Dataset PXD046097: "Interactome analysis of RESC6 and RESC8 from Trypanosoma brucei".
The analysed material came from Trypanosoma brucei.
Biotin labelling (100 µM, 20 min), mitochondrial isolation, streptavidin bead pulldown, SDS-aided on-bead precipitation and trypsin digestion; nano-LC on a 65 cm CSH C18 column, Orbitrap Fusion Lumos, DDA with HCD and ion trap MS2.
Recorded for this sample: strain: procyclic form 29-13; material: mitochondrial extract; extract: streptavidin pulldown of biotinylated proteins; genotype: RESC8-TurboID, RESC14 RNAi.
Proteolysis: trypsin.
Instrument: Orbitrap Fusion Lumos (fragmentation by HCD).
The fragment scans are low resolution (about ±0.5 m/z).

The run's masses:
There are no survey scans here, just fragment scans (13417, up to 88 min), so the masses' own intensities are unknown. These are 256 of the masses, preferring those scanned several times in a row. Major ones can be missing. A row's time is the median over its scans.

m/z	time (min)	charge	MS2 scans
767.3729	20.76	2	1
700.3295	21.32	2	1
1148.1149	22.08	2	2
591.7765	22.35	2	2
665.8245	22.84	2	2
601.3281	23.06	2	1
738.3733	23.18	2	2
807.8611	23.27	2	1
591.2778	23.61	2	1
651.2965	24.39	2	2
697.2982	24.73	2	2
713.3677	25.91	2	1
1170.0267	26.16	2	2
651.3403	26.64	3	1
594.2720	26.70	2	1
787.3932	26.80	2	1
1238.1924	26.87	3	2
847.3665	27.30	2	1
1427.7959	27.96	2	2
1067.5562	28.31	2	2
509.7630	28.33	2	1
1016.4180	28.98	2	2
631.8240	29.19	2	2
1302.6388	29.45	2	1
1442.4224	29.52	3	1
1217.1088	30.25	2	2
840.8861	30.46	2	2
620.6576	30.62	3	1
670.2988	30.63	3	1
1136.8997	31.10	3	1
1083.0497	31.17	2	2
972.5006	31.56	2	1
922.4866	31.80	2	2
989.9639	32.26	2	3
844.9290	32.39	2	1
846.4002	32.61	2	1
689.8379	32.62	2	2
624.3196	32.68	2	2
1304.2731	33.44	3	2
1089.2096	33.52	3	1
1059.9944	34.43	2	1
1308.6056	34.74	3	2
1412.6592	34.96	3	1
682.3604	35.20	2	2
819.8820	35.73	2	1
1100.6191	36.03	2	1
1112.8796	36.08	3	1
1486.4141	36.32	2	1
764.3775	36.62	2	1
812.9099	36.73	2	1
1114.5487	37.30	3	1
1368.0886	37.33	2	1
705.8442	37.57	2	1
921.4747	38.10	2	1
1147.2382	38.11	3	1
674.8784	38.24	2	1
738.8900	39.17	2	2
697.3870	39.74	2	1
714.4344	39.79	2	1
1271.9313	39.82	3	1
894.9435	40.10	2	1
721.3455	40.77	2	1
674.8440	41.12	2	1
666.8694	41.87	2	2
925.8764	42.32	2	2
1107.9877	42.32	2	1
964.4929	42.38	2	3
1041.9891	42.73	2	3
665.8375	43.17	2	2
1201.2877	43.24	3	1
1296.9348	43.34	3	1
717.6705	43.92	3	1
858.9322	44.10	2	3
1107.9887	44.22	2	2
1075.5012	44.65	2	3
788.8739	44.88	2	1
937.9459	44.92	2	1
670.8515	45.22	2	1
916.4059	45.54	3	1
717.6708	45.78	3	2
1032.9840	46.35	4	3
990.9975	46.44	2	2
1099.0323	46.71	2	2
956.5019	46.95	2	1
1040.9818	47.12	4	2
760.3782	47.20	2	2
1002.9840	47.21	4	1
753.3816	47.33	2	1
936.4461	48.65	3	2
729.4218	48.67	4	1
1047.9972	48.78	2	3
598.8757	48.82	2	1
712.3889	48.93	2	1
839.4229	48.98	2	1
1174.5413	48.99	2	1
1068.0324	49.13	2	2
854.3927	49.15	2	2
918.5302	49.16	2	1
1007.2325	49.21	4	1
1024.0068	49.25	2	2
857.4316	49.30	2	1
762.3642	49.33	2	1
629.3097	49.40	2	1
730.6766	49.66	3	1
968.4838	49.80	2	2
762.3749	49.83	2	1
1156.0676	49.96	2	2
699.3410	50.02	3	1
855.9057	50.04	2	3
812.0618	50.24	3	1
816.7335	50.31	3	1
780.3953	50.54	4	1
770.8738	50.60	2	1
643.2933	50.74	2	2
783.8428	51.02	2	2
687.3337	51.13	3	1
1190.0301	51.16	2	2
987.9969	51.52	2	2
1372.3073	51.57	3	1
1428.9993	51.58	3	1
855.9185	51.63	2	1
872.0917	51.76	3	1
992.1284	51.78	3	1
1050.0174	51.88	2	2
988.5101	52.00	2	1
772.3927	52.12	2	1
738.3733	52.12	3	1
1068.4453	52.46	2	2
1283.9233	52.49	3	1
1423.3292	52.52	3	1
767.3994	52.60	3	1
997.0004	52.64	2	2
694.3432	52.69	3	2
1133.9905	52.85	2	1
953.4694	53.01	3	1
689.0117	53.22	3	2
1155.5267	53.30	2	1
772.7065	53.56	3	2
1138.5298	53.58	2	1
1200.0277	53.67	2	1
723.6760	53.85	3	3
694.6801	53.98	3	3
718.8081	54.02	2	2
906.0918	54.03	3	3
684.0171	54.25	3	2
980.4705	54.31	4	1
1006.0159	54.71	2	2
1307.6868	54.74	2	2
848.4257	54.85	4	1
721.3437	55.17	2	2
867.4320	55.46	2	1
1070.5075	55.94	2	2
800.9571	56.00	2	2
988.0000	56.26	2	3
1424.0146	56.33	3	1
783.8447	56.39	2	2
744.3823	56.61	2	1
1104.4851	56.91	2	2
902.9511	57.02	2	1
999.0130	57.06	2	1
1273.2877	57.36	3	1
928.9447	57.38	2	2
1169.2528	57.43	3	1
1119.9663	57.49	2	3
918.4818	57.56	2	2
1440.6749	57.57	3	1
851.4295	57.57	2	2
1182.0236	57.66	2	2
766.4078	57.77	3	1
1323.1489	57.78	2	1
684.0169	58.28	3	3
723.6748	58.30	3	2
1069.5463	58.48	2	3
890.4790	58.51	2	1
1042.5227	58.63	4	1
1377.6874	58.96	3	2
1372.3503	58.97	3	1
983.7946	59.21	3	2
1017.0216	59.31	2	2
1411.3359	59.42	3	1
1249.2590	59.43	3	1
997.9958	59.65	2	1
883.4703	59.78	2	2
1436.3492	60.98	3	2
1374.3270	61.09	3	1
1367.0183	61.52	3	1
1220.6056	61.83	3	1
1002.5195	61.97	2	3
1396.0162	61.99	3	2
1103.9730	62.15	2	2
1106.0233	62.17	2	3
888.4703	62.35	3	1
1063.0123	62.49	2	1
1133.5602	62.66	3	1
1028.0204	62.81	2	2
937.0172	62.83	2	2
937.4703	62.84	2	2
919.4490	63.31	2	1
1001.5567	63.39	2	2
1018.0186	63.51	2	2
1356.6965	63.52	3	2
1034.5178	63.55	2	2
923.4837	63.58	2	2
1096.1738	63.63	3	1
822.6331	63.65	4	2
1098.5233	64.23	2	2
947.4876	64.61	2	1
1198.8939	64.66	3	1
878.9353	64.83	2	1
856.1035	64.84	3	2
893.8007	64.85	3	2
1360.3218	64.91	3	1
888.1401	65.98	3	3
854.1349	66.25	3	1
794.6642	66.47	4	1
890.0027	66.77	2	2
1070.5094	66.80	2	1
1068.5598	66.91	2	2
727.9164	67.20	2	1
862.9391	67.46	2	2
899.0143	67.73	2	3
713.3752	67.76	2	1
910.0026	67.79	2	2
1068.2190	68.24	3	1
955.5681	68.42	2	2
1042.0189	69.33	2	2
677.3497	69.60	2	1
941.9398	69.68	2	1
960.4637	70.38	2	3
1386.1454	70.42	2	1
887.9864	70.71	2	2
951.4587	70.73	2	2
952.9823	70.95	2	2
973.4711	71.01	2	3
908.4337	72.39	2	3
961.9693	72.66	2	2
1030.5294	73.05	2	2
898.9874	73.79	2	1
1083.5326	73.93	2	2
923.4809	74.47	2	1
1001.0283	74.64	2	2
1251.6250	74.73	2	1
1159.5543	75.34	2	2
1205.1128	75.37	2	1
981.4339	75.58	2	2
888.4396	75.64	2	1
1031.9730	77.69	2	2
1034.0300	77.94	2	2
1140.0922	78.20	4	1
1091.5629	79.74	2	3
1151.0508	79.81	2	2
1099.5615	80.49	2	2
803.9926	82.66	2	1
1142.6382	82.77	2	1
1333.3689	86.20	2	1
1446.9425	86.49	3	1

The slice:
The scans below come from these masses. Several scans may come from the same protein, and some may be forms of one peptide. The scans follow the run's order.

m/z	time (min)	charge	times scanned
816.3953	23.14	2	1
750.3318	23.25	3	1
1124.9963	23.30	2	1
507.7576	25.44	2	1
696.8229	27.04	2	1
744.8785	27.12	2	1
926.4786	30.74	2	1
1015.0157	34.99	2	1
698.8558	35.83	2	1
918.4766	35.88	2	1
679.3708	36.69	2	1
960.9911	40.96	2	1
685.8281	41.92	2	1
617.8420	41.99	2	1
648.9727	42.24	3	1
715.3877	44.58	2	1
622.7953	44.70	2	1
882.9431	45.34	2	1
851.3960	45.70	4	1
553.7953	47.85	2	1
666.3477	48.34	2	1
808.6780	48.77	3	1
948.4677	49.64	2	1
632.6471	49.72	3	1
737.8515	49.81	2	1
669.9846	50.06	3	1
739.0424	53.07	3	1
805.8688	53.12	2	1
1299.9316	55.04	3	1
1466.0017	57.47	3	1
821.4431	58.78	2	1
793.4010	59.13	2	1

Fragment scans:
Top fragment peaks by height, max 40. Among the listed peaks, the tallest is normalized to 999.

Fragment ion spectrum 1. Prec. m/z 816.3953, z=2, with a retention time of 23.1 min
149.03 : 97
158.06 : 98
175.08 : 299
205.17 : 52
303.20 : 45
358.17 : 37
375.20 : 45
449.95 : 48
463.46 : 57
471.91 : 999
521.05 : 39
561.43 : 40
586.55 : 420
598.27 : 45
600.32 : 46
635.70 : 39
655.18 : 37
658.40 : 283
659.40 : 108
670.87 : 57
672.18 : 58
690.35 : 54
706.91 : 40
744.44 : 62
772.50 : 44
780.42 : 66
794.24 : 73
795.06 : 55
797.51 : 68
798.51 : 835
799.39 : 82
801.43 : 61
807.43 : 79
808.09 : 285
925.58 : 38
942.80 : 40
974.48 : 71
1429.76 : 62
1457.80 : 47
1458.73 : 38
Plausible peptides:
* SGGSGDNDQRPSVTVR	confident
Peak labels:
m/z 158.06: y1-NH3
m/z 175.08: y1
m/z 358.17: y3-NH3
m/z 375.20: y3
m/z 471.91: y8++
m/z 561.43: y5
m/z 586.55: y10++
m/z 658.40: y6
m/z 659.40: y6 13C
m/z 672.18: b8-H2O
m/z 690.35: b8
m/z 706.91: y13-H2O++
m/z 744.44: y14++
m/z 797.51: y7-NH3
m/z 801.43: b9-NH3
m/z 807.43: precursor-H2O++
m/z 925.58: y8-NH3
m/z 974.48: b10
m/z 1429.76: a15
m/z 1457.80: b15
m/z 1458.73: b15 13C

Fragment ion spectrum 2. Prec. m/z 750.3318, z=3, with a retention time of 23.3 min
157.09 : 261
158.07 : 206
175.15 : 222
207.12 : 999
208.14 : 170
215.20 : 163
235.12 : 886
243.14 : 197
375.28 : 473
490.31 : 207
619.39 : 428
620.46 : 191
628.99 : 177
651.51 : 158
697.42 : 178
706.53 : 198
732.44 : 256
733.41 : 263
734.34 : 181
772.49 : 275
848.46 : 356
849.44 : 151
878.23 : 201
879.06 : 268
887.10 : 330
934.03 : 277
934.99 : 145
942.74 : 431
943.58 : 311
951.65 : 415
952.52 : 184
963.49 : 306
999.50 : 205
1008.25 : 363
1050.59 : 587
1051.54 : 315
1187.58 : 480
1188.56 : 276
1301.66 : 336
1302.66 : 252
Plausible peptides:
* YAIENDNKNHSDNDEDVTR	confident
Peak labels:
m/z 157.09: y1-H2O
m/z 175.15: y1
m/z 207.12: a2
m/z 235.12: b2
m/z 375.28: y3
m/z 490.31: y4
m/z 619.39: y5
m/z 620.46: y5 13C
m/z 651.51: y11++
m/z 706.53: y12-H2O++ or b6
m/z 772.49: y13++
m/z 848.46: y7
m/z 849.44: y7 13C
m/z 887.10: y15++
m/z 951.65: y16++
m/z 963.49: y8
m/z 1008.25: y17++
m/z 1050.59: y9
m/z 1051.54: y9 13C
m/z 1187.58: y10
m/z 1188.56: y10 13C
m/z 1301.66: y11
m/z 1302.66: y11 13C

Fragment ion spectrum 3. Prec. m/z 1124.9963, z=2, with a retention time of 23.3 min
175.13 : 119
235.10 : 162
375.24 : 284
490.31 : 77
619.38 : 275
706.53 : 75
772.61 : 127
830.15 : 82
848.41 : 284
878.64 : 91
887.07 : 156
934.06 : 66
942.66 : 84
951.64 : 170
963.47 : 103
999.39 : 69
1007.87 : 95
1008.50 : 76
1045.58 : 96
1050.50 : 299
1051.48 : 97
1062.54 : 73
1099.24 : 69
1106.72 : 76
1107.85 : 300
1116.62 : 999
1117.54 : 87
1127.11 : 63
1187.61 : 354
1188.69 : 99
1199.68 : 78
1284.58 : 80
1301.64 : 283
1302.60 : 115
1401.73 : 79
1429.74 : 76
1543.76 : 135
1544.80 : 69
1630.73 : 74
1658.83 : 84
Same neutral mass as scan 2, in a different charge state and at about the same time. The peaks in common include scan 2's y8, y9, y10, y11, y13++, y15++, y16++ and y17++.
Plausible peptides:
* YAIENDNKNHSDNDEDVTR	confident
Peak labels:
m/z 175.13: y1
m/z 235.10: b2
m/z 375.24: y3
m/z 490.31: y4
m/z 619.38: y5
m/z 772.61: y13++
m/z 830.15: y14++
m/z 848.41: y7
m/z 887.07: y15++
m/z 942.66: y16-H2O++
m/z 951.64: y16++
m/z 963.47: y8
m/z 1007.87: y17++
m/z 1045.58: b9-NH3
m/z 1050.50: y9
m/z 1051.48: y9 13C
m/z 1062.54: b9
m/z 1187.61: y10
m/z 1188.69: y10 13C
m/z 1199.68: b10
m/z 1284.58: y11-NH3
m/z 1301.64: y11
m/z 1302.60: y11 13C
m/z 1401.73: b12
m/z 1429.74: y12
m/z 1543.76: y13
m/z 1544.80: y13 13C
m/z 1630.73: b14
m/z 1658.83: y14

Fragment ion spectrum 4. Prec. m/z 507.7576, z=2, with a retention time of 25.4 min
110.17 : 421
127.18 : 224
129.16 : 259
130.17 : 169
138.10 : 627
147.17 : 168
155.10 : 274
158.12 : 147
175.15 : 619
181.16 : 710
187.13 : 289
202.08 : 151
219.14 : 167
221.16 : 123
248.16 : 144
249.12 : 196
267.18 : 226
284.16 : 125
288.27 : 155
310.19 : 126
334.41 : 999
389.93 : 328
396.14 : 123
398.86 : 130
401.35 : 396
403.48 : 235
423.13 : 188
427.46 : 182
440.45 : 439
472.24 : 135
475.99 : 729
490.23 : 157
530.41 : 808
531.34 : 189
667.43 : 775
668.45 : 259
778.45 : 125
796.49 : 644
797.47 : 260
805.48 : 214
Plausible peptides:
* AM[Oxidation]EHELLR	confident
Peak labels:
m/z 110.17: immonium H
m/z 158.12: y1-NH3
m/z 175.15: y1
m/z 219.14: b2
m/z 288.27: y2
m/z 334.41: y5++
m/z 398.86: y6++
m/z 401.35: y3
m/z 472.24: y7++
m/z 530.41: y4
m/z 531.34: y4 13C
m/z 667.43: y5
m/z 668.45: y5 13C
m/z 778.45: y6-H2O
m/z 796.49: y6
m/z 797.47: y6 13C

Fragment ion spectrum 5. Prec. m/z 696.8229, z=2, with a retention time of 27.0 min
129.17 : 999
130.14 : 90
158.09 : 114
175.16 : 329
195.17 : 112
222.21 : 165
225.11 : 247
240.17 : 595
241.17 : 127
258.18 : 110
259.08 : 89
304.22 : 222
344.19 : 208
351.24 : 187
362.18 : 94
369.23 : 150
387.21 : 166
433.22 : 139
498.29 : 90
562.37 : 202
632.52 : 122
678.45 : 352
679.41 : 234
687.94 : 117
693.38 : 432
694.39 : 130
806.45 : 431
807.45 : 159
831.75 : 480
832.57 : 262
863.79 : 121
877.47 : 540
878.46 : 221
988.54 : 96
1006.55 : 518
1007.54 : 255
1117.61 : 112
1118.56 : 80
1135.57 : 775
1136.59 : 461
Plausible peptides:
* EKEEALMEEER	confident
Peak labels:
m/z 158.09: y1-NH3
m/z 175.16: y1
m/z 240.17: b2-H2O
m/z 258.18: b2
m/z 304.22: y2
m/z 369.23: b3-H2O
m/z 387.21: b3
m/z 433.22: y3
m/z 498.29: b4-H2O
m/z 562.37: y4
m/z 632.52: y10++
m/z 687.94: precursor-H2O++
m/z 693.38: y5
m/z 694.39: y5 13C
m/z 806.45: y6
m/z 807.45: y6 13C
m/z 877.47: y7
m/z 878.46: y7 13C
m/z 988.54: y8-H2O
m/z 1006.55: y8
m/z 1007.54: y8 13C
m/z 1117.61: y9-H2O
m/z 1135.57: y9
m/z 1136.59: y9 13C

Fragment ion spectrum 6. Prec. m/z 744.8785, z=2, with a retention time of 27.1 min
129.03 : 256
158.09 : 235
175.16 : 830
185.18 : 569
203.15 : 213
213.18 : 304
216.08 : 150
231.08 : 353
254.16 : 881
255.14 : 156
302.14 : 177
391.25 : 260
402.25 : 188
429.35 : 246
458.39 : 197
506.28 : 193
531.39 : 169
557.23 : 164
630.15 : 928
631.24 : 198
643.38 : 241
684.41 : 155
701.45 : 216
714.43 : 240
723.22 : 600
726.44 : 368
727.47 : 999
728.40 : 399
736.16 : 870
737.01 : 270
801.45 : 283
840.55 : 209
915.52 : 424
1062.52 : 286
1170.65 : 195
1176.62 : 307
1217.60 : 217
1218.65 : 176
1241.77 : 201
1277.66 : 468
Plausible peptides:
* TEASNELGRENLR	confident
Peak labels:
m/z 158.09: y1-NH3
m/z 175.16: y1
m/z 203.15: a2
m/z 213.18: b2-H2O
m/z 231.08: b2
m/z 302.14: b3
m/z 402.25: y3
m/z 429.35: y7++
m/z 531.39: y4
m/z 630.15: y11++
m/z 727.47: b7-H2O or y6-NH3
m/z 736.16: precursor-H2O++
m/z 840.55: y7-NH3
m/z 1170.65: y10-NH3
m/z 1241.77: y11-NH3

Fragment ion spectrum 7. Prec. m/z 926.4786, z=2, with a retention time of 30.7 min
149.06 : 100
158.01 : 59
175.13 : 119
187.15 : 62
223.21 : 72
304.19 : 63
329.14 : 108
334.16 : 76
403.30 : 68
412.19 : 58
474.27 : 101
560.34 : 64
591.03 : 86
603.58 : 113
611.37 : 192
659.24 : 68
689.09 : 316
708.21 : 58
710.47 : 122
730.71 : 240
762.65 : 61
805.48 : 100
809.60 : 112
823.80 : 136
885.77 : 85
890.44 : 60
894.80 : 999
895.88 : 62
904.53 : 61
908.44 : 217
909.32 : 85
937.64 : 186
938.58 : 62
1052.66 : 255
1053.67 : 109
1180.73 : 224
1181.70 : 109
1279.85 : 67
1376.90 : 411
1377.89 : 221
Plausible peptides:
* AAGEM[Oxidation]PVKDQVVHAVER	confident
Peak labels:
m/z 158.01: y1-NH3
m/z 175.13: y1
m/z 304.19: y2
m/z 329.14: b4
m/z 403.30: y3
m/z 474.27: y4
m/z 591.03: y10++
m/z 611.37: y5
m/z 689.09: y12++
m/z 710.47: y6
m/z 762.65: y13++
m/z 809.60: y7
m/z 937.64: y8
m/z 938.58: y8 13C
m/z 1052.66: y9
m/z 1053.67: y9 13C
m/z 1180.73: y10
m/z 1181.70: y10 13C
m/z 1279.85: y11
m/z 1376.90: y12
m/z 1377.89: y12 13C

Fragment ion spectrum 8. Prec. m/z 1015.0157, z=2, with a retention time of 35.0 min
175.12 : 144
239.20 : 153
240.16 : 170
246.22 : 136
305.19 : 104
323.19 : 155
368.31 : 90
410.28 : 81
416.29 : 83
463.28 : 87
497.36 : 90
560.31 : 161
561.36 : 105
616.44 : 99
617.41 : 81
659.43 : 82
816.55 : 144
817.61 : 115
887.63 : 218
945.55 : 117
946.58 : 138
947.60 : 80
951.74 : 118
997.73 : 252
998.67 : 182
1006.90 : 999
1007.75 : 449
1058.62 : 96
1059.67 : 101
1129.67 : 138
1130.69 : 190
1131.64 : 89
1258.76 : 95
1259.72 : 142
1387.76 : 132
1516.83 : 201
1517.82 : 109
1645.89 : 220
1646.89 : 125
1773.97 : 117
Plausible peptides:
* QKKEEQEALEAEAELQR	confident
Peak labels:
m/z 175.12: y1
m/z 239.20: b2-H2O
m/z 240.16: b2-NH3
m/z 368.31: b3-NH3
m/z 416.29: y3
m/z 497.36: b4-NH3
m/z 616.44: y5
m/z 816.55: y7
m/z 945.55: y8
m/z 1006.90: precursor-NH3++
m/z 1058.62: y9
m/z 1129.67: y10
m/z 1258.76: y11

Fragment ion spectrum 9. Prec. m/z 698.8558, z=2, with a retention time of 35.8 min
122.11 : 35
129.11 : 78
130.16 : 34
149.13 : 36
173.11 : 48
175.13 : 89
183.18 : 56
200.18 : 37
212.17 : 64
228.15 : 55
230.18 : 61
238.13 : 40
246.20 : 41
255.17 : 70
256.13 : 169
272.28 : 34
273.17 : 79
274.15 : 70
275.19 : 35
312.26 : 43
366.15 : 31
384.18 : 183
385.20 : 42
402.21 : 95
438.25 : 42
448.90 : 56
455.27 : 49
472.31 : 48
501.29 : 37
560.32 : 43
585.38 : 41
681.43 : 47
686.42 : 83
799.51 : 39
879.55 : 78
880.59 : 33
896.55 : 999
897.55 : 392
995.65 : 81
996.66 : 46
Plausible peptides:
* DGTQVPITIC[Carbamidomethyl]HR	confident
Peak labels:
m/z 173.11: b2
m/z 175.13: y1
m/z 246.20: a3
m/z 256.13: b3-H2O
m/z 274.15: b3
m/z 312.26: y2
m/z 384.18: b4-H2O
m/z 402.21: b4
m/z 448.90: y7++
m/z 455.27: y3-NH3
m/z 472.31: y3
m/z 501.29: b5
m/z 585.38: y4
m/z 686.42: y5
m/z 799.51: y6
m/z 879.55: y7-NH3
m/z 880.59: y7-NH3 13C
m/z 896.55: y7
m/z 897.55: y7 13C
m/z 995.65: y8
m/z 996.66: y8 13C

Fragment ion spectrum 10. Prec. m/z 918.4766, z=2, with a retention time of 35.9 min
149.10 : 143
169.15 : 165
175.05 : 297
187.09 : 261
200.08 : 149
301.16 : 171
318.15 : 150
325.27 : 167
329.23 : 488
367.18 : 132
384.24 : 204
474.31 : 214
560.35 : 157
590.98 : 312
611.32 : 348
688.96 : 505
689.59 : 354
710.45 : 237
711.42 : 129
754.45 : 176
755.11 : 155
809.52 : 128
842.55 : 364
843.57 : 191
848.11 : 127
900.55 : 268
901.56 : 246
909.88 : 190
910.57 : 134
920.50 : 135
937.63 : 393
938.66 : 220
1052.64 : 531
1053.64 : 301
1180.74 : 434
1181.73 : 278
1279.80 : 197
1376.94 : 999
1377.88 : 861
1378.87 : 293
Compared with scan 7, the neutral mass is about 16.00 Da lighter. Recurring here: scan 7's y7, y8, y9, y10, y10++, y11, y12 and y12++. Shifted by that mass, divided by the ion's charge: scan 7's y13++ to 754.45.
Plausible peptides:
* AAGEMPVKDQVVHAVER	confident
Peak labels:
m/z 175.05: y1
m/z 200.08: b3
m/z 301.16: a4
m/z 329.23: b4
m/z 474.31: y4
m/z 590.98: y10++
m/z 611.32: y5
m/z 688.96: y12++
m/z 710.45: y6
m/z 711.42: y6 13C
m/z 754.45: y13++
m/z 809.52: y7
m/z 909.88: precursor-H2O++
m/z 920.50: y8-NH3
m/z 937.63: y8
m/z 938.66: y8 13C
m/z 1052.64: y9
m/z 1053.64: y9 13C
m/z 1180.74: y10
m/z 1181.73: y10 13C
m/z 1279.80: y11
m/z 1376.94: y12
m/z 1377.88: y12 13C

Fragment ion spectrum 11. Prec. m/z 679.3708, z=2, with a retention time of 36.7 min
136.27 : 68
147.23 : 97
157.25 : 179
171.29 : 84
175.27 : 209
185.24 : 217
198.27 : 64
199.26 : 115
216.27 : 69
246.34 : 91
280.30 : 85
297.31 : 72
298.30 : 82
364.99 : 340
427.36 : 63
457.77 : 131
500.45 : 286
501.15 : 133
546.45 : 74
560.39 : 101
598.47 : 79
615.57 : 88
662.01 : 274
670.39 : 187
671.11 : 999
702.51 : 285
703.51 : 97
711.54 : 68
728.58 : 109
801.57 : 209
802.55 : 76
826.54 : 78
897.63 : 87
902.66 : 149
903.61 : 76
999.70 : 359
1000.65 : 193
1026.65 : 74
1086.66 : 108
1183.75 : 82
Plausible peptides:
* SSPSPTVGVNSVVK	confident
Peak labels:
m/z 147.23: y1 or a2
m/z 157.25: b2-H2O
m/z 175.27: b2
m/z 246.34: y2
m/z 500.45: y10++
m/z 546.45: y5
m/z 670.39: precursor-H2O++
m/z 702.51: y7
m/z 703.51: y7 13C
m/z 801.57: y8
m/z 802.55: y8 13C
m/z 902.66: y9
m/z 903.61: y9 13C
m/z 999.70: y10
m/z 1000.65: y10 13C
m/z 1086.66: y11
m/z 1183.75: y12

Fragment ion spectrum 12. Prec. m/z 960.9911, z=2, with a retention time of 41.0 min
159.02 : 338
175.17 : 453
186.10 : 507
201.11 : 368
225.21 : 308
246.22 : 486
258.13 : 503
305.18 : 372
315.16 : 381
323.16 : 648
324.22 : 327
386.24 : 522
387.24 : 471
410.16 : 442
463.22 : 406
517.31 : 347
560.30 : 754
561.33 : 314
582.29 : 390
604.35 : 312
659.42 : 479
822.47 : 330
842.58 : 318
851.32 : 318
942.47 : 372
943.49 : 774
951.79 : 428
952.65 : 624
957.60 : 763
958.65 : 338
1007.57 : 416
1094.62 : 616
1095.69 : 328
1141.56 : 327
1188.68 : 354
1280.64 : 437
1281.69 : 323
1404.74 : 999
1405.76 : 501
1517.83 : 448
Plausible peptides:
* RLLATSSIDC[Carbamidomethyl]ASELQEK	probable
Peak labels:
m/z 517.31: y4
m/z 842.58: b8
m/z 951.79: precursor-H2O++
m/z 957.60: b9
m/z 958.65: b9 13C
m/z 1188.68: b11
m/z 1404.74: b13
m/z 1405.76: b13 13C
m/z 1517.83: b14

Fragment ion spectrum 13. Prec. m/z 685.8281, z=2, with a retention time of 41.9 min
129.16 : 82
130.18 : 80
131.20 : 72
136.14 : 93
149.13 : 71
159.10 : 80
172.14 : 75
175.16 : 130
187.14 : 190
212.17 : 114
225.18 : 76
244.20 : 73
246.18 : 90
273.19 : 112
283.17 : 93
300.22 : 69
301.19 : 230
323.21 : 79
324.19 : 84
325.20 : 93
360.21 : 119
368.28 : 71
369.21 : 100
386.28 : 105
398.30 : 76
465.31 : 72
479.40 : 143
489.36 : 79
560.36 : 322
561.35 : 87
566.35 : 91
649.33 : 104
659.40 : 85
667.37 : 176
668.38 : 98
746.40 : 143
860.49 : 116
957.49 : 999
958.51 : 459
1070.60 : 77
Plausible peptides:
* GGGELPNWAEQGR	confident
Peak labels:
m/z 159.10: immonium W
m/z 172.14: b3
m/z 175.16: y1
m/z 273.19: a4
m/z 283.17: b4-H2O
m/z 301.19: b4
m/z 360.21: y3
m/z 386.28: a5
m/z 479.40: y8++
m/z 489.36: y4
m/z 560.36: y5
m/z 561.35: y5 13C
m/z 746.40: y6
m/z 860.49: y7
m/z 957.49: y8
m/z 958.51: y8 13C
m/z 1070.60: y9

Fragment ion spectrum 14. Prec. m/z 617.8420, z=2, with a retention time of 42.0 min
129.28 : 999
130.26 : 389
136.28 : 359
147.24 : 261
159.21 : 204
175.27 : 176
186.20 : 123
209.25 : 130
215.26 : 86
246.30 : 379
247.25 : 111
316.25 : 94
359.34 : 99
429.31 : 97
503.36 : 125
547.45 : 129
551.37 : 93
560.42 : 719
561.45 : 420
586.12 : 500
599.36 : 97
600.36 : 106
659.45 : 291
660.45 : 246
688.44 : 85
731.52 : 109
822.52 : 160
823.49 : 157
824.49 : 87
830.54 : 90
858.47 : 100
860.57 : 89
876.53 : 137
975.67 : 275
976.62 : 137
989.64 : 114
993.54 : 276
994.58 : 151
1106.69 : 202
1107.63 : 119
Plausible peptides:
* KMDEALSTLVK	confident
Peak labels:
m/z 129.28: y1-H2O
m/z 147.24: y1
m/z 246.30: y2
m/z 359.34: y3
m/z 547.45: y5
m/z 688.44: b6
m/z 731.52: y7
m/z 858.47: b8-H2O
m/z 860.57: y8
m/z 876.53: b8
m/z 975.67: y9
m/z 976.62: y9 13C
m/z 989.64: b9
m/z 1106.69: y10
m/z 1107.63: y10 13C

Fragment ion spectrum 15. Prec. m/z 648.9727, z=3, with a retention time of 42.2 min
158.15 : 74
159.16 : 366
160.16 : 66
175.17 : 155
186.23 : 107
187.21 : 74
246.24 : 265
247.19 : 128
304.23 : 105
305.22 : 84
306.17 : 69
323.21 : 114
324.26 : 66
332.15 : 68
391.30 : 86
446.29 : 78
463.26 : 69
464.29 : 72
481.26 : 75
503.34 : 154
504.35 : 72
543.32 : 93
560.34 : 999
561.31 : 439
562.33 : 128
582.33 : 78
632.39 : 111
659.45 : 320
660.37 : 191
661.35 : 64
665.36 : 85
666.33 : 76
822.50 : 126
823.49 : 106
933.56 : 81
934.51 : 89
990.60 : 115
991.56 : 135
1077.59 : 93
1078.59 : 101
Plausible peptides: no reliable match

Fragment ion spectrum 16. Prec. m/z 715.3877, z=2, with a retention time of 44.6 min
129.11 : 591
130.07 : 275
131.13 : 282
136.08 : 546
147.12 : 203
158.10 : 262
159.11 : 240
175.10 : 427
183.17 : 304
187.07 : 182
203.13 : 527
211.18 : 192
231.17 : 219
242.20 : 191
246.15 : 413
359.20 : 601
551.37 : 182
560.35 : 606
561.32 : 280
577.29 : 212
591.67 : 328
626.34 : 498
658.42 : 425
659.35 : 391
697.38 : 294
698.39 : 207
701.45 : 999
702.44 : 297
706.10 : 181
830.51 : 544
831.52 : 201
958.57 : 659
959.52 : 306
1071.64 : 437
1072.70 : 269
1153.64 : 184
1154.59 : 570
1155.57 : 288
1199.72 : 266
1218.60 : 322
Plausible peptides:
* MVQLKEPWATAR	confident
Peak labels:
m/z 158.10: y1-NH3
m/z 159.11: immonium W
m/z 175.10: y1
m/z 203.13: a2
m/z 231.17: b2
m/z 246.15: y2
m/z 359.20: b3
m/z 701.45: y6
m/z 702.44: y6 13C
m/z 830.51: y7
m/z 831.52: y7 13C
m/z 958.57: y8
m/z 959.52: y8 13C
m/z 1071.64: y9
m/z 1072.70: y9 13C
m/z 1199.72: y10

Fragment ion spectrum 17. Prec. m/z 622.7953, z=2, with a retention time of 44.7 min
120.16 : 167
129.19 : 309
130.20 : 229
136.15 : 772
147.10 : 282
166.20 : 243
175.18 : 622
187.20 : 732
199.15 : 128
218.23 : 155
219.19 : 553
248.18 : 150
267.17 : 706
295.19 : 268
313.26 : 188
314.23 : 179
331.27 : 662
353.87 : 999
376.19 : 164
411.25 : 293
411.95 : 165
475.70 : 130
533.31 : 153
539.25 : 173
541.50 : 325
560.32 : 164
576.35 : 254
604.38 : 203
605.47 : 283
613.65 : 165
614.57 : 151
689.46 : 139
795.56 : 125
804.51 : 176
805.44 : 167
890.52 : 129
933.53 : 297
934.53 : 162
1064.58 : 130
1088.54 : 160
Plausible peptides:
* YMEDLFDRR	confident
Peak labels:
m/z 120.16: immonium F
m/z 175.18: y1
m/z 267.17: a2
m/z 295.19: b2
m/z 313.26: y2-H2O
m/z 331.27: y2
m/z 353.87: y5++
m/z 411.25: y6++
m/z 475.70: y7++
m/z 539.25: b4
m/z 541.50: y8++
m/z 576.35: y4-NH3
m/z 613.65: precursor-H2O++
m/z 689.46: y5-NH3
m/z 804.51: y6-NH3
m/z 933.53: y7-NH3
m/z 934.53: y7-NH3 13C
m/z 1064.58: y8-NH3

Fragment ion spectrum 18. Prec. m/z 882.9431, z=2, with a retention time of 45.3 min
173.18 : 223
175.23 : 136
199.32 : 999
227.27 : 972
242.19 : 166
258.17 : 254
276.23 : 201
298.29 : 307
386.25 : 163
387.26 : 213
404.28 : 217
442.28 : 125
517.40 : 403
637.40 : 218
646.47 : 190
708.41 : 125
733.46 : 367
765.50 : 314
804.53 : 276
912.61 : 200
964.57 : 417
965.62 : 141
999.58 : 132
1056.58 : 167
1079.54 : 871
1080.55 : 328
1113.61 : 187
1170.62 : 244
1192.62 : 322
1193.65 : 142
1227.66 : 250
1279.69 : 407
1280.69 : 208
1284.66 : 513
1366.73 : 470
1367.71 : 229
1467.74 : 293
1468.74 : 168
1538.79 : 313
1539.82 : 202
Plausible peptides:
* LLATSSIDC[Carbamidomethyl]ASELQEK	confident
Peak labels:
m/z 199.32: a2
m/z 227.27: b2
m/z 258.17: y2-H2O
m/z 276.23: y2
m/z 298.29: b3
m/z 386.25: y3-H2O
m/z 387.26: y3-NH3
m/z 404.28: y3
m/z 517.40: y4
m/z 646.47: y5
m/z 733.46: y6
m/z 804.53: y7
m/z 964.57: y8
m/z 965.62: y8 13C
m/z 1079.54: y9
m/z 1080.55: y9 13C
m/z 1192.62: y10
m/z 1193.65: y10 13C
m/z 1279.69: y11
m/z 1280.69: y11 13C
m/z 1366.73: y12
m/z 1367.71: y12 13C
m/z 1467.74: y13
m/z 1468.74: y13 13C
m/z 1538.79: y14
m/z 1539.82: y14 13C

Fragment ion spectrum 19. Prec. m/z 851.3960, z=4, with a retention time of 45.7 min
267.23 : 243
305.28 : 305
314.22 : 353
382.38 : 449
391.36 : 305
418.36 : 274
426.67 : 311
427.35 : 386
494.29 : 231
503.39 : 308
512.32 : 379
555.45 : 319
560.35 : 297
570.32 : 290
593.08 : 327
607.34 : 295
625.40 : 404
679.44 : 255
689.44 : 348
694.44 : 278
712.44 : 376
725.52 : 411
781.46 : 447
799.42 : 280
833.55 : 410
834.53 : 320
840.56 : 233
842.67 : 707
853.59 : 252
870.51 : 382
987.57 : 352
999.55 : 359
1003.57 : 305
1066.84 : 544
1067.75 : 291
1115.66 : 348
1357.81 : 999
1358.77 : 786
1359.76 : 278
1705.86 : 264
Plausible peptides:
* HESASLSSAEQGSPSELSC[Carbamidomethyl]TPEQYDGLHLASK	confident
Peak labels:
m/z 267.23: b2
m/z 305.28: y3
m/z 418.36: y4
m/z 494.29: b5-H2O
m/z 512.32: b5
m/z 555.45: y5
m/z 593.08: b12++
m/z 607.34: b6-H2O or y16+++
m/z 625.40: b6
m/z 679.44: y12++ or y18+++
m/z 694.44: b7-H2O
m/z 712.44: b7
m/z 725.52: y7
m/z 781.46: b8-H2O
m/z 799.42: b8
m/z 840.56: y8
m/z 853.59: y15++
m/z 870.51: b9
m/z 999.55: b10
m/z 1003.57: y9
m/z 1066.84: y19++
m/z 1357.81: y12
m/z 1358.77: y12 13C
m/z 1705.86: y15

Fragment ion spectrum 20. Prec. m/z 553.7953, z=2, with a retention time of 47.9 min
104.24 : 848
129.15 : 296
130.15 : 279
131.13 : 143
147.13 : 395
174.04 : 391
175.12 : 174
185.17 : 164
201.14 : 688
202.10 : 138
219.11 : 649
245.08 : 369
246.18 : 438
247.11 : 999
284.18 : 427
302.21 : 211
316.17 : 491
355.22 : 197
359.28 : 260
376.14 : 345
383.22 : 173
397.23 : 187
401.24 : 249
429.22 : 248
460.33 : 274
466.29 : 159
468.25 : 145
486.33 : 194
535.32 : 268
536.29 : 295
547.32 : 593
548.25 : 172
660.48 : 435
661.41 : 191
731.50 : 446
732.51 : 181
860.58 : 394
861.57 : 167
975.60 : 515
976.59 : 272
Against scan 14, the neutral mass is about 128.09 Da lighter. The peaks in common include that scan's y1, y2, y3, y5, y7, y8 and y9.
Plausible peptides:
* MDEALSTLVK	confident
Peak labels:
m/z 129.15: y1-H2O
m/z 147.13: y1
m/z 219.11: a2
m/z 246.18: y2
m/z 247.11: b2
m/z 359.28: y3
m/z 376.14: b3
m/z 429.22: b4-H2O
m/z 460.33: y4
m/z 547.32: y5
m/z 548.25: y5 13C
m/z 660.48: y6
m/z 661.41: y6 13C
m/z 731.50: y7
m/z 732.51: y7 13C
m/z 860.58: y8
m/z 861.57: y8 13C
m/z 975.60: y9
m/z 976.59: y9 13C

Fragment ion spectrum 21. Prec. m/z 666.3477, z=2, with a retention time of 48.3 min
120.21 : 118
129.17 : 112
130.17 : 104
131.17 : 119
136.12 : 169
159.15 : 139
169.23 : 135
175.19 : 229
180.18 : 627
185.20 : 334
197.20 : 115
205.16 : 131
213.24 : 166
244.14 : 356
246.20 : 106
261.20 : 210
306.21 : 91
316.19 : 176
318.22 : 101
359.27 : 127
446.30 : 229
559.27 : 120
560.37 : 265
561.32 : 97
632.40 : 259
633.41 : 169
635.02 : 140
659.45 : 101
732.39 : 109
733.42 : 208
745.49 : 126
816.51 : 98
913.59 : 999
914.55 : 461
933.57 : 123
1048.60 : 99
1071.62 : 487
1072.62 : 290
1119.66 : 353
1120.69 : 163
Plausible peptides:
* LM[Oxidation]GTPALWSPSR	confident
Peak labels:
m/z 159.15: immonium W
m/z 175.19: y1
m/z 261.20: b2
m/z 318.22: b3
m/z 359.27: y3
m/z 446.30: y4
m/z 632.40: y5
m/z 745.49: y6
m/z 816.51: y7
m/z 913.59: y8
m/z 914.55: y8 13C
m/z 1071.62: y10
m/z 1072.62: y10 13C

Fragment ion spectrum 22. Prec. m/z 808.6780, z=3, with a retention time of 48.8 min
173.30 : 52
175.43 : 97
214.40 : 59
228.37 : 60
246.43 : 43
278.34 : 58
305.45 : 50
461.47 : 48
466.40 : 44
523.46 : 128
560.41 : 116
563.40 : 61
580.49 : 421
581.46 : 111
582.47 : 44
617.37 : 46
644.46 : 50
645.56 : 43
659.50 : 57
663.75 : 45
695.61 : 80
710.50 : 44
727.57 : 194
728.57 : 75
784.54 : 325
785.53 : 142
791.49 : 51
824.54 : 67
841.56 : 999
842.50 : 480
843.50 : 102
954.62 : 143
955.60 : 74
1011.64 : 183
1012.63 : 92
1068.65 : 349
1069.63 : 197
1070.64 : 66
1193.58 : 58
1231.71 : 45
Plausible peptides: no confident match

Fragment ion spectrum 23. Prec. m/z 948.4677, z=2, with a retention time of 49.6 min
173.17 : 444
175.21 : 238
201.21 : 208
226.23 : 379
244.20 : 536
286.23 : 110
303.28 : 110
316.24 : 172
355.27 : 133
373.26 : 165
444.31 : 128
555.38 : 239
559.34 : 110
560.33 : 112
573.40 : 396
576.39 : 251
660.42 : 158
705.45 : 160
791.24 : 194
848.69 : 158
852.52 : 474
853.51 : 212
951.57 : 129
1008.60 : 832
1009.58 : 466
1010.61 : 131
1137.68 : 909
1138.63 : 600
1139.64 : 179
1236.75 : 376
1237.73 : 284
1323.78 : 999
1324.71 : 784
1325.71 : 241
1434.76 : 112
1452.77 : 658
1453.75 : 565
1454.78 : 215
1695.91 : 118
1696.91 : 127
Plausible peptides:
* TVDKESVEGVFEC[Carbamidomethyl]IQR	confident
Peak labels:
m/z 173.17: a2
m/z 175.21: y1
m/z 201.21: b2
m/z 286.23: y2-NH3
m/z 303.28: y2
m/z 316.24: b3
m/z 444.31: b4
m/z 555.38: b5-H2O
m/z 559.34: y4-NH3
m/z 560.33: y9-H2O++
m/z 573.40: b5
m/z 576.39: y4
m/z 660.42: b6
m/z 705.45: y5
m/z 791.24: y13++
m/z 848.69: y14++
m/z 852.52: y6
m/z 853.51: y6 13C
m/z 951.57: y7
m/z 1008.60: y8
m/z 1009.58: y8 13C
m/z 1137.68: y9
m/z 1138.63: y9 13C
m/z 1236.75: y10
m/z 1237.73: y10 13C
m/z 1323.78: y11
m/z 1324.71: y11 13C
m/z 1434.76: y12-H2O
m/z 1452.77: y12
m/z 1453.75: y12 13C
m/z 1695.91: y14
m/z 1696.91: y14 13C

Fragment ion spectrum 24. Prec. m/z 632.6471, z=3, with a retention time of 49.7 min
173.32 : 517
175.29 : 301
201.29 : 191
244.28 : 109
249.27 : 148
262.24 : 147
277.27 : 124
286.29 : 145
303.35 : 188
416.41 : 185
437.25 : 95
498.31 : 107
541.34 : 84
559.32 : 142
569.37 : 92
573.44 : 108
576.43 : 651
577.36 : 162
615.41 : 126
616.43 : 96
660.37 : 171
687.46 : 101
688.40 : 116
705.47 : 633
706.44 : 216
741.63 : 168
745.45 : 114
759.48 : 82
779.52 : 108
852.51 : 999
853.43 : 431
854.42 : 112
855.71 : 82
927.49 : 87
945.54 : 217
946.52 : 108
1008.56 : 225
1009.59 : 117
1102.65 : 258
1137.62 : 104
The same neutral mass as scan 23, at another charge and at about the same time. Recurring here: scan 23's b6, y1, y2, y4, y5, y6, y8 and y9.
Plausible peptides:
* TVDKESVEGVFEC[Carbamidomethyl]IQR	confident
Peak labels:
m/z 173.32: a2
m/z 175.29: y1
m/z 201.29: b2
m/z 286.29: y2-NH3
m/z 303.35: y2
m/z 416.41: y3
m/z 569.37: y9++
m/z 573.44: b5
m/z 576.43: y4
m/z 577.36: y4 13C
m/z 660.37: b6
m/z 687.46: y5-H2O
m/z 688.40: y5-NH3
m/z 705.47: y5
m/z 706.44: y5 13C
m/z 759.48: b7
m/z 852.51: y6
m/z 853.43: y6 13C
m/z 945.54: b9
m/z 946.52: b9 13C
m/z 1008.56: y8
m/z 1009.59: y8 13C
m/z 1137.62: y9

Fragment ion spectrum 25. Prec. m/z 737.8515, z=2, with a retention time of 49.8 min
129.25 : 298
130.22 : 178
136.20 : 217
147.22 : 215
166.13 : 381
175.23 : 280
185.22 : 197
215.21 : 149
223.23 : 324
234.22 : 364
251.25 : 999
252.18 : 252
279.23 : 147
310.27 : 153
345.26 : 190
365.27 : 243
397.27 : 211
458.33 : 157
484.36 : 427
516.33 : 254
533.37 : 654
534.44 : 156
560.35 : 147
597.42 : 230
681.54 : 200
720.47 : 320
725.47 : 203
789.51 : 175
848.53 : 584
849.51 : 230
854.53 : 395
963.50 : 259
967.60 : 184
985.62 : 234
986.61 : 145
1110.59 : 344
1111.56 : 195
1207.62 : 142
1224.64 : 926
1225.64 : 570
Plausible peptides:
* LHNFDWEPNFR	confident
Peak labels:
m/z 175.23: y1
m/z 223.23: a2
m/z 251.25: b2
m/z 365.27: b3
m/z 484.36: a4
m/z 516.33: y4-NH3
m/z 533.37: y4
m/z 534.44: y4 13C
m/z 681.54: y10++
m/z 848.53: y6
m/z 849.51: y6 13C
m/z 963.50: y7
m/z 1110.59: y8
m/z 1111.56: y8 13C
m/z 1207.62: y9-NH3
m/z 1224.64: y9
m/z 1225.64: y9 13C

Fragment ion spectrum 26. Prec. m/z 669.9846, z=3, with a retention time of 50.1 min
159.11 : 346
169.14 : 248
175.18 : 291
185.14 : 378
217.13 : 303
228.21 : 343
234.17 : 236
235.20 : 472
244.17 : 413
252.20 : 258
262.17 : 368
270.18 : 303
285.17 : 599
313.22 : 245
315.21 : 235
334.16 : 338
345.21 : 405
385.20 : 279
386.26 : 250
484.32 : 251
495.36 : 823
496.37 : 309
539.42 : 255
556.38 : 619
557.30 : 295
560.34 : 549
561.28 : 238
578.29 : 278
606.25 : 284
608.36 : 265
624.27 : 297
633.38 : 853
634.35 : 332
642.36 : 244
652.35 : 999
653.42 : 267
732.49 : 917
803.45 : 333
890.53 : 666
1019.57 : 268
Plausible peptides:
* DAFVQEATDFEAQPNTPK	probable
Peak labels:
m/z 159.11: a2
m/z 169.14: b2-H2O
m/z 244.17: y2
m/z 334.16: b3
m/z 345.21: y3
m/z 539.42: y5-NH3
m/z 556.38: y5
m/z 557.30: y5 13C
m/z 624.27: y11++

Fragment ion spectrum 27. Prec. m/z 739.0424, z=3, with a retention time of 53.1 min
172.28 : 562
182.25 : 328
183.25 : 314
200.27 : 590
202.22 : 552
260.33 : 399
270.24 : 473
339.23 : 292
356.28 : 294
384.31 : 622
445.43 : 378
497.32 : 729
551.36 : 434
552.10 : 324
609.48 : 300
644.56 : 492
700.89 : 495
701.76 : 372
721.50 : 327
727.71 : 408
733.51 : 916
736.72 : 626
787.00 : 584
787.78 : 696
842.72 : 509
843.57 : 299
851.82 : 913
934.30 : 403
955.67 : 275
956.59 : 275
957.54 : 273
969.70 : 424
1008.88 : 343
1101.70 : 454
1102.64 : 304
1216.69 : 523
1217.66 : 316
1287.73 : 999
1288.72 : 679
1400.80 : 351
Plausible peptides:
* QASNLETAIADAEQRGDNALK	confident
Peak labels:
m/z 172.28: a2
m/z 182.25: b2-H2O
m/z 200.27: b2
m/z 260.33: y2
m/z 270.24: b3-NH3
m/z 384.31: b4-NH3
m/z 445.43: y4
m/z 497.32: b5-NH3
m/z 551.36: y10++
m/z 644.56: y12++
m/z 700.89: y13++
m/z 733.51: precursor-H2O+++
m/z 736.72: y14++
m/z 787.00: y15++
m/z 851.82: y16++
m/z 969.70: b19-H2O++
m/z 1008.88: y19++
m/z 1101.70: y10
m/z 1102.64: y10 13C
m/z 1216.69: y11
m/z 1217.66: y11 13C
m/z 1287.73: y12
m/z 1288.72: y12 13C
m/z 1400.80: y13

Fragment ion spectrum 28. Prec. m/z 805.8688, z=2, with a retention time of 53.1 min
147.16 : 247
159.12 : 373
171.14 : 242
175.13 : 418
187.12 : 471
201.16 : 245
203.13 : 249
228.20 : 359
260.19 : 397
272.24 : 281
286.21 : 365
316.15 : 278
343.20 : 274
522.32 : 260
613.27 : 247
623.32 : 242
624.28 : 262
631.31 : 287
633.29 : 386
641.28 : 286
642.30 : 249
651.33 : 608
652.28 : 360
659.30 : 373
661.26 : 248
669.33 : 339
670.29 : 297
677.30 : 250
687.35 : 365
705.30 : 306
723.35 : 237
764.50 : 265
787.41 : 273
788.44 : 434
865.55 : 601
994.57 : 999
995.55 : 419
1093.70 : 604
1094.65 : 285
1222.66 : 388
Plausible peptides:
* SDGEEVETLEEFAR	confident
Peak labels:
m/z 175.13: a2 or y1
m/z 203.13: b2
m/z 228.20: y2-H2O
m/z 260.19: b3
m/z 522.32: y4
m/z 651.33: y5
m/z 705.30: y12++
m/z 764.50: y6
m/z 865.55: y7
m/z 994.57: y8
m/z 995.55: y8 13C
m/z 1093.70: y9
m/z 1094.65: y9 13C
m/z 1222.66: y10

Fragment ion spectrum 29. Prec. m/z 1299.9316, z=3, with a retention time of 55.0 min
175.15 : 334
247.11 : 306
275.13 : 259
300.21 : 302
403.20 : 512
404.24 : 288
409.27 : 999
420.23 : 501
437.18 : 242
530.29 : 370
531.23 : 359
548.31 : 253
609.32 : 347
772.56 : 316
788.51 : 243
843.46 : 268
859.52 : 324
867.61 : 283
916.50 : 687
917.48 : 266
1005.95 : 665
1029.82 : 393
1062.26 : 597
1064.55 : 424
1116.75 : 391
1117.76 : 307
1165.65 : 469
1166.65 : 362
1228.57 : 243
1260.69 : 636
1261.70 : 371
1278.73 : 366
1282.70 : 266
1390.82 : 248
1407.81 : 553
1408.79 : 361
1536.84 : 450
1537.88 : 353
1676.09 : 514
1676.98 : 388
Plausible peptides:
* QYQQPLGSDGC[Carbamidomethyl]GVQEQPTDC[Carbamidomethyl]IEFGSSLGSYSLPHR	probable
Peak labels:
m/z 175.15: y1
m/z 275.13: b2-NH3
m/z 403.20: b3-NH3
m/z 409.27: y3
m/z 420.23: b3
m/z 530.29: b4-H2O
m/z 548.31: b4
m/z 609.32: y5
m/z 772.56: y6
m/z 859.52: y7
m/z 916.50: y8
m/z 917.48: y8 13C
m/z 1062.26: y19++
m/z 1116.75: y10
m/z 1117.76: y10 13C
m/z 1260.69: y12
m/z 1261.70: y12 13C
m/z 1390.82: y13-NH3 or b13
m/z 1407.81: y13
m/z 1408.79: y13 13C
m/z 1536.84: y14
m/z 1537.88: y14 13C
m/z 1676.09: y31++

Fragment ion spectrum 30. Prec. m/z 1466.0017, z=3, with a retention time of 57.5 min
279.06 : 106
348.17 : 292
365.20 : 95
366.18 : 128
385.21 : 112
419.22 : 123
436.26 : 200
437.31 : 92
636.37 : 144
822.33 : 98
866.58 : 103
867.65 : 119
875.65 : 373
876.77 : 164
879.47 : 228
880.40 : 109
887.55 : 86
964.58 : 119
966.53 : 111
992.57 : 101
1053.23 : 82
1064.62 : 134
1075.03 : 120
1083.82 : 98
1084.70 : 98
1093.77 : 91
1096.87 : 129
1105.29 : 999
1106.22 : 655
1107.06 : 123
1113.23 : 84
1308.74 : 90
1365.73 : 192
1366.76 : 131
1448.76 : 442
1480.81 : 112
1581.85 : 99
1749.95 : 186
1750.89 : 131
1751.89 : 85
Plausible peptides: no reliable match

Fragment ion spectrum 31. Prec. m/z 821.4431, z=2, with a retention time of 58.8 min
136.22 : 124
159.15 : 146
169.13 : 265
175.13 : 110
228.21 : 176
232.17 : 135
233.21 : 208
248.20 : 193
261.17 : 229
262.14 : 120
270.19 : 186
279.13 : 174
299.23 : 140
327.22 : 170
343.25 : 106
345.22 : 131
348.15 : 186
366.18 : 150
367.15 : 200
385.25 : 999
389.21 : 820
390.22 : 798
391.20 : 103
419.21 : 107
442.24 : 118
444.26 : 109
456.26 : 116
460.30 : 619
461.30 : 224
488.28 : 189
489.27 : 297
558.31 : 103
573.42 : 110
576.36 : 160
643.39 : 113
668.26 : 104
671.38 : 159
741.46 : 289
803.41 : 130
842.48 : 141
Plausible peptides:
* SGSILNDITPALPDTK	probable
Peak labels:
m/z 232.17: b3
m/z 248.20: y2
m/z 327.22: b4-H2O
m/z 345.22: b4
m/z 442.24: y4-H2O
m/z 460.30: y4
m/z 461.30: y4 13C
m/z 573.42: y5
m/z 741.46: y7
m/z 842.48: y8

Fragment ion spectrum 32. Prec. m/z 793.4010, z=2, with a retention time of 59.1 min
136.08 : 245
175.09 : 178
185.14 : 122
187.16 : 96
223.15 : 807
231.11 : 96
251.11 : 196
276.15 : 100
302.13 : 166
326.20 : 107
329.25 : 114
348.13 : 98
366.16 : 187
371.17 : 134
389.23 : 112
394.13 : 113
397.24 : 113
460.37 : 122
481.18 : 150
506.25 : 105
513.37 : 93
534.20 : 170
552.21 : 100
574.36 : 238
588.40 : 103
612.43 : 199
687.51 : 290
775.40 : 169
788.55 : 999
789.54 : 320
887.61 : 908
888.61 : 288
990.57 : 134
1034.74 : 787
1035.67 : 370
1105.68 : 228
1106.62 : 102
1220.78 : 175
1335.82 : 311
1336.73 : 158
Plausible peptides:
* SYDDAFVTINAITR	confident
Peak labels:
m/z 136.08: immonium Y
m/z 175.09: y1
m/z 223.15: a2
m/z 251.11: b2
m/z 276.15: y2
m/z 348.13: b3-H2O
m/z 366.16: b3
m/z 389.23: y3
m/z 460.37: y4
m/z 481.18: b4
m/z 534.20: b5-H2O
m/z 552.21: b5
m/z 574.36: y5
m/z 687.51: y6
m/z 788.55: y7
m/z 789.54: y7 13C
m/z 887.61: y8
m/z 888.61: y8 13C
m/z 1034.74: y9
m/z 1035.67: y9 13C
m/z 1105.68: y10
m/z 1106.62: y10 13C
m/z 1220.78: y11
m/z 1335.82: y12
m/z 1336.73: y12 13C

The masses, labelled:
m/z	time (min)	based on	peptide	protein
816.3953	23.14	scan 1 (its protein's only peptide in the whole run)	SGGSGDNDQRPSVTVR	Tb07.27M11.920 (rests on one peptide)
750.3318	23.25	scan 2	YAIENDNKNHSDNDEDVTR	Uncharacterized protein (Q389K6)
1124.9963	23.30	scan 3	YAIENDNKNHSDNDEDVTR	Uncharacterized protein (Q389K6)
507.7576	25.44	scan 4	AM[Oxidation]EHELLR	Uncharacterized protein (Q389K6)
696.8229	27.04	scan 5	EKEEALMEEER	Uncharacterized protein (Q389K6)
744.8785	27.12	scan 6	TEASNELGRENLR	Uncharacterized protein (Q389K6)
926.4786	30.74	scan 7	AAGEM[Oxidation]PVKDQVVHAVER	Uncharacterized protein (Q389K6)
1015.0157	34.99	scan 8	QKKEEQEALEAEAELQR	Uncharacterized protein (Q389K6)
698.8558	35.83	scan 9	DGTQVPITIC[Carbamidomethyl]HR	Tb07.26A24.30
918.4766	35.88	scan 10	AAGEMPVKDQVVHAVER	Uncharacterized protein (Q389K6)
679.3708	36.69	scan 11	SSPSPTVGVNSVVK	Uncharacterized protein (Q389K6)
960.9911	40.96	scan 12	RLLATSSIDC[Carbamidomethyl]ASELQEK	Uncharacterized protein (Q389K6)
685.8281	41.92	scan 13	GGGELPNWAEQGR	Tb07.26A24.30
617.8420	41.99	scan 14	KMDEALSTLVK	Uncharacterized protein (Q389K6)
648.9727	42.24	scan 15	unlabelled	-
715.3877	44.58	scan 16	MVQLKEPWATAR	Uncharacterized protein (Q389K6)
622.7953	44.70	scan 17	YMEDLFDRR	Tb07.26A24.30
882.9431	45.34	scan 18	LLATSSIDC[Carbamidomethyl]ASELQEK	Uncharacterized protein (Q389K6)
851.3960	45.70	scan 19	HESASLSSAEQGSPSELSC[Carbamidomethyl]TPEQYDGLHLASK	Uncharacterized protein (Q389K6)
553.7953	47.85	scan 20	MDEALSTLVK	Uncharacterized protein (Q389K6)
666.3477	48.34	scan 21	LM[Oxidation]GTPALWSPSR	Uncharacterized protein (Q389K6)
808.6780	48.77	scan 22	unlabelled	-
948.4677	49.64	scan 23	TVDKESVEGVFEC[Carbamidomethyl]IQR	Uncharacterized protein (Q389K6)
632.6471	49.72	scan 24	TVDKESVEGVFEC[Carbamidomethyl]IQR	Uncharacterized protein (Q389K6)
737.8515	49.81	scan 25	LHNFDWEPNFR	Tb07.26A24.30
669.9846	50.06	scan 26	DAFVQEATDFEAQPNTPK	Tb07.26A24.30
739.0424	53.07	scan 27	QASNLETAIADAEQRGDNALK	-
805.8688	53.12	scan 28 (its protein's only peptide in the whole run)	SDGEEVETLEEFAR	Tb07.10C21.120 (rests on one peptide)
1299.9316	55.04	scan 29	QYQQPLGSDGC[Carbamidomethyl]GVQEQPTDC[Carbamidomethyl]IEFGSSLGSYSLPHR	Tb07.10C21.130
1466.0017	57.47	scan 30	unlabelled	-
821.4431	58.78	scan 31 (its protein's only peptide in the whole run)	SGSILNDITPALPDTK	Tb07.29D18.100 (rests on one peptide)
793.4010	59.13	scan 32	SYDDAFVTINAITR	Tb927.5.295b

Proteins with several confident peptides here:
- Scans 2, 3, 4, 5, 6, 7, 8, 10, 11, 12, 14, 16, 18, 19, 20, 21, 23 and 24: 15 peptides of Uncharacterized protein (Tb10.26.0630, Q389K6). These scans cover residues 103-115, 153-171, 197-210, 507-518, 524-539, 634-650, 818-828, 840-850, 876-883, 913-929, 943-959, 984-1015 and 1059-1070 of its 1386 residues.
- Scans 9, 13, 17, 25 and 26: 5 peptides of Prolyl endopeptidase-like (Tb07.26A24.30, Q57XB0). These scans cover residues 64-72, 512-523, 525-542, 582-594 and 831-841 of its 904 residues.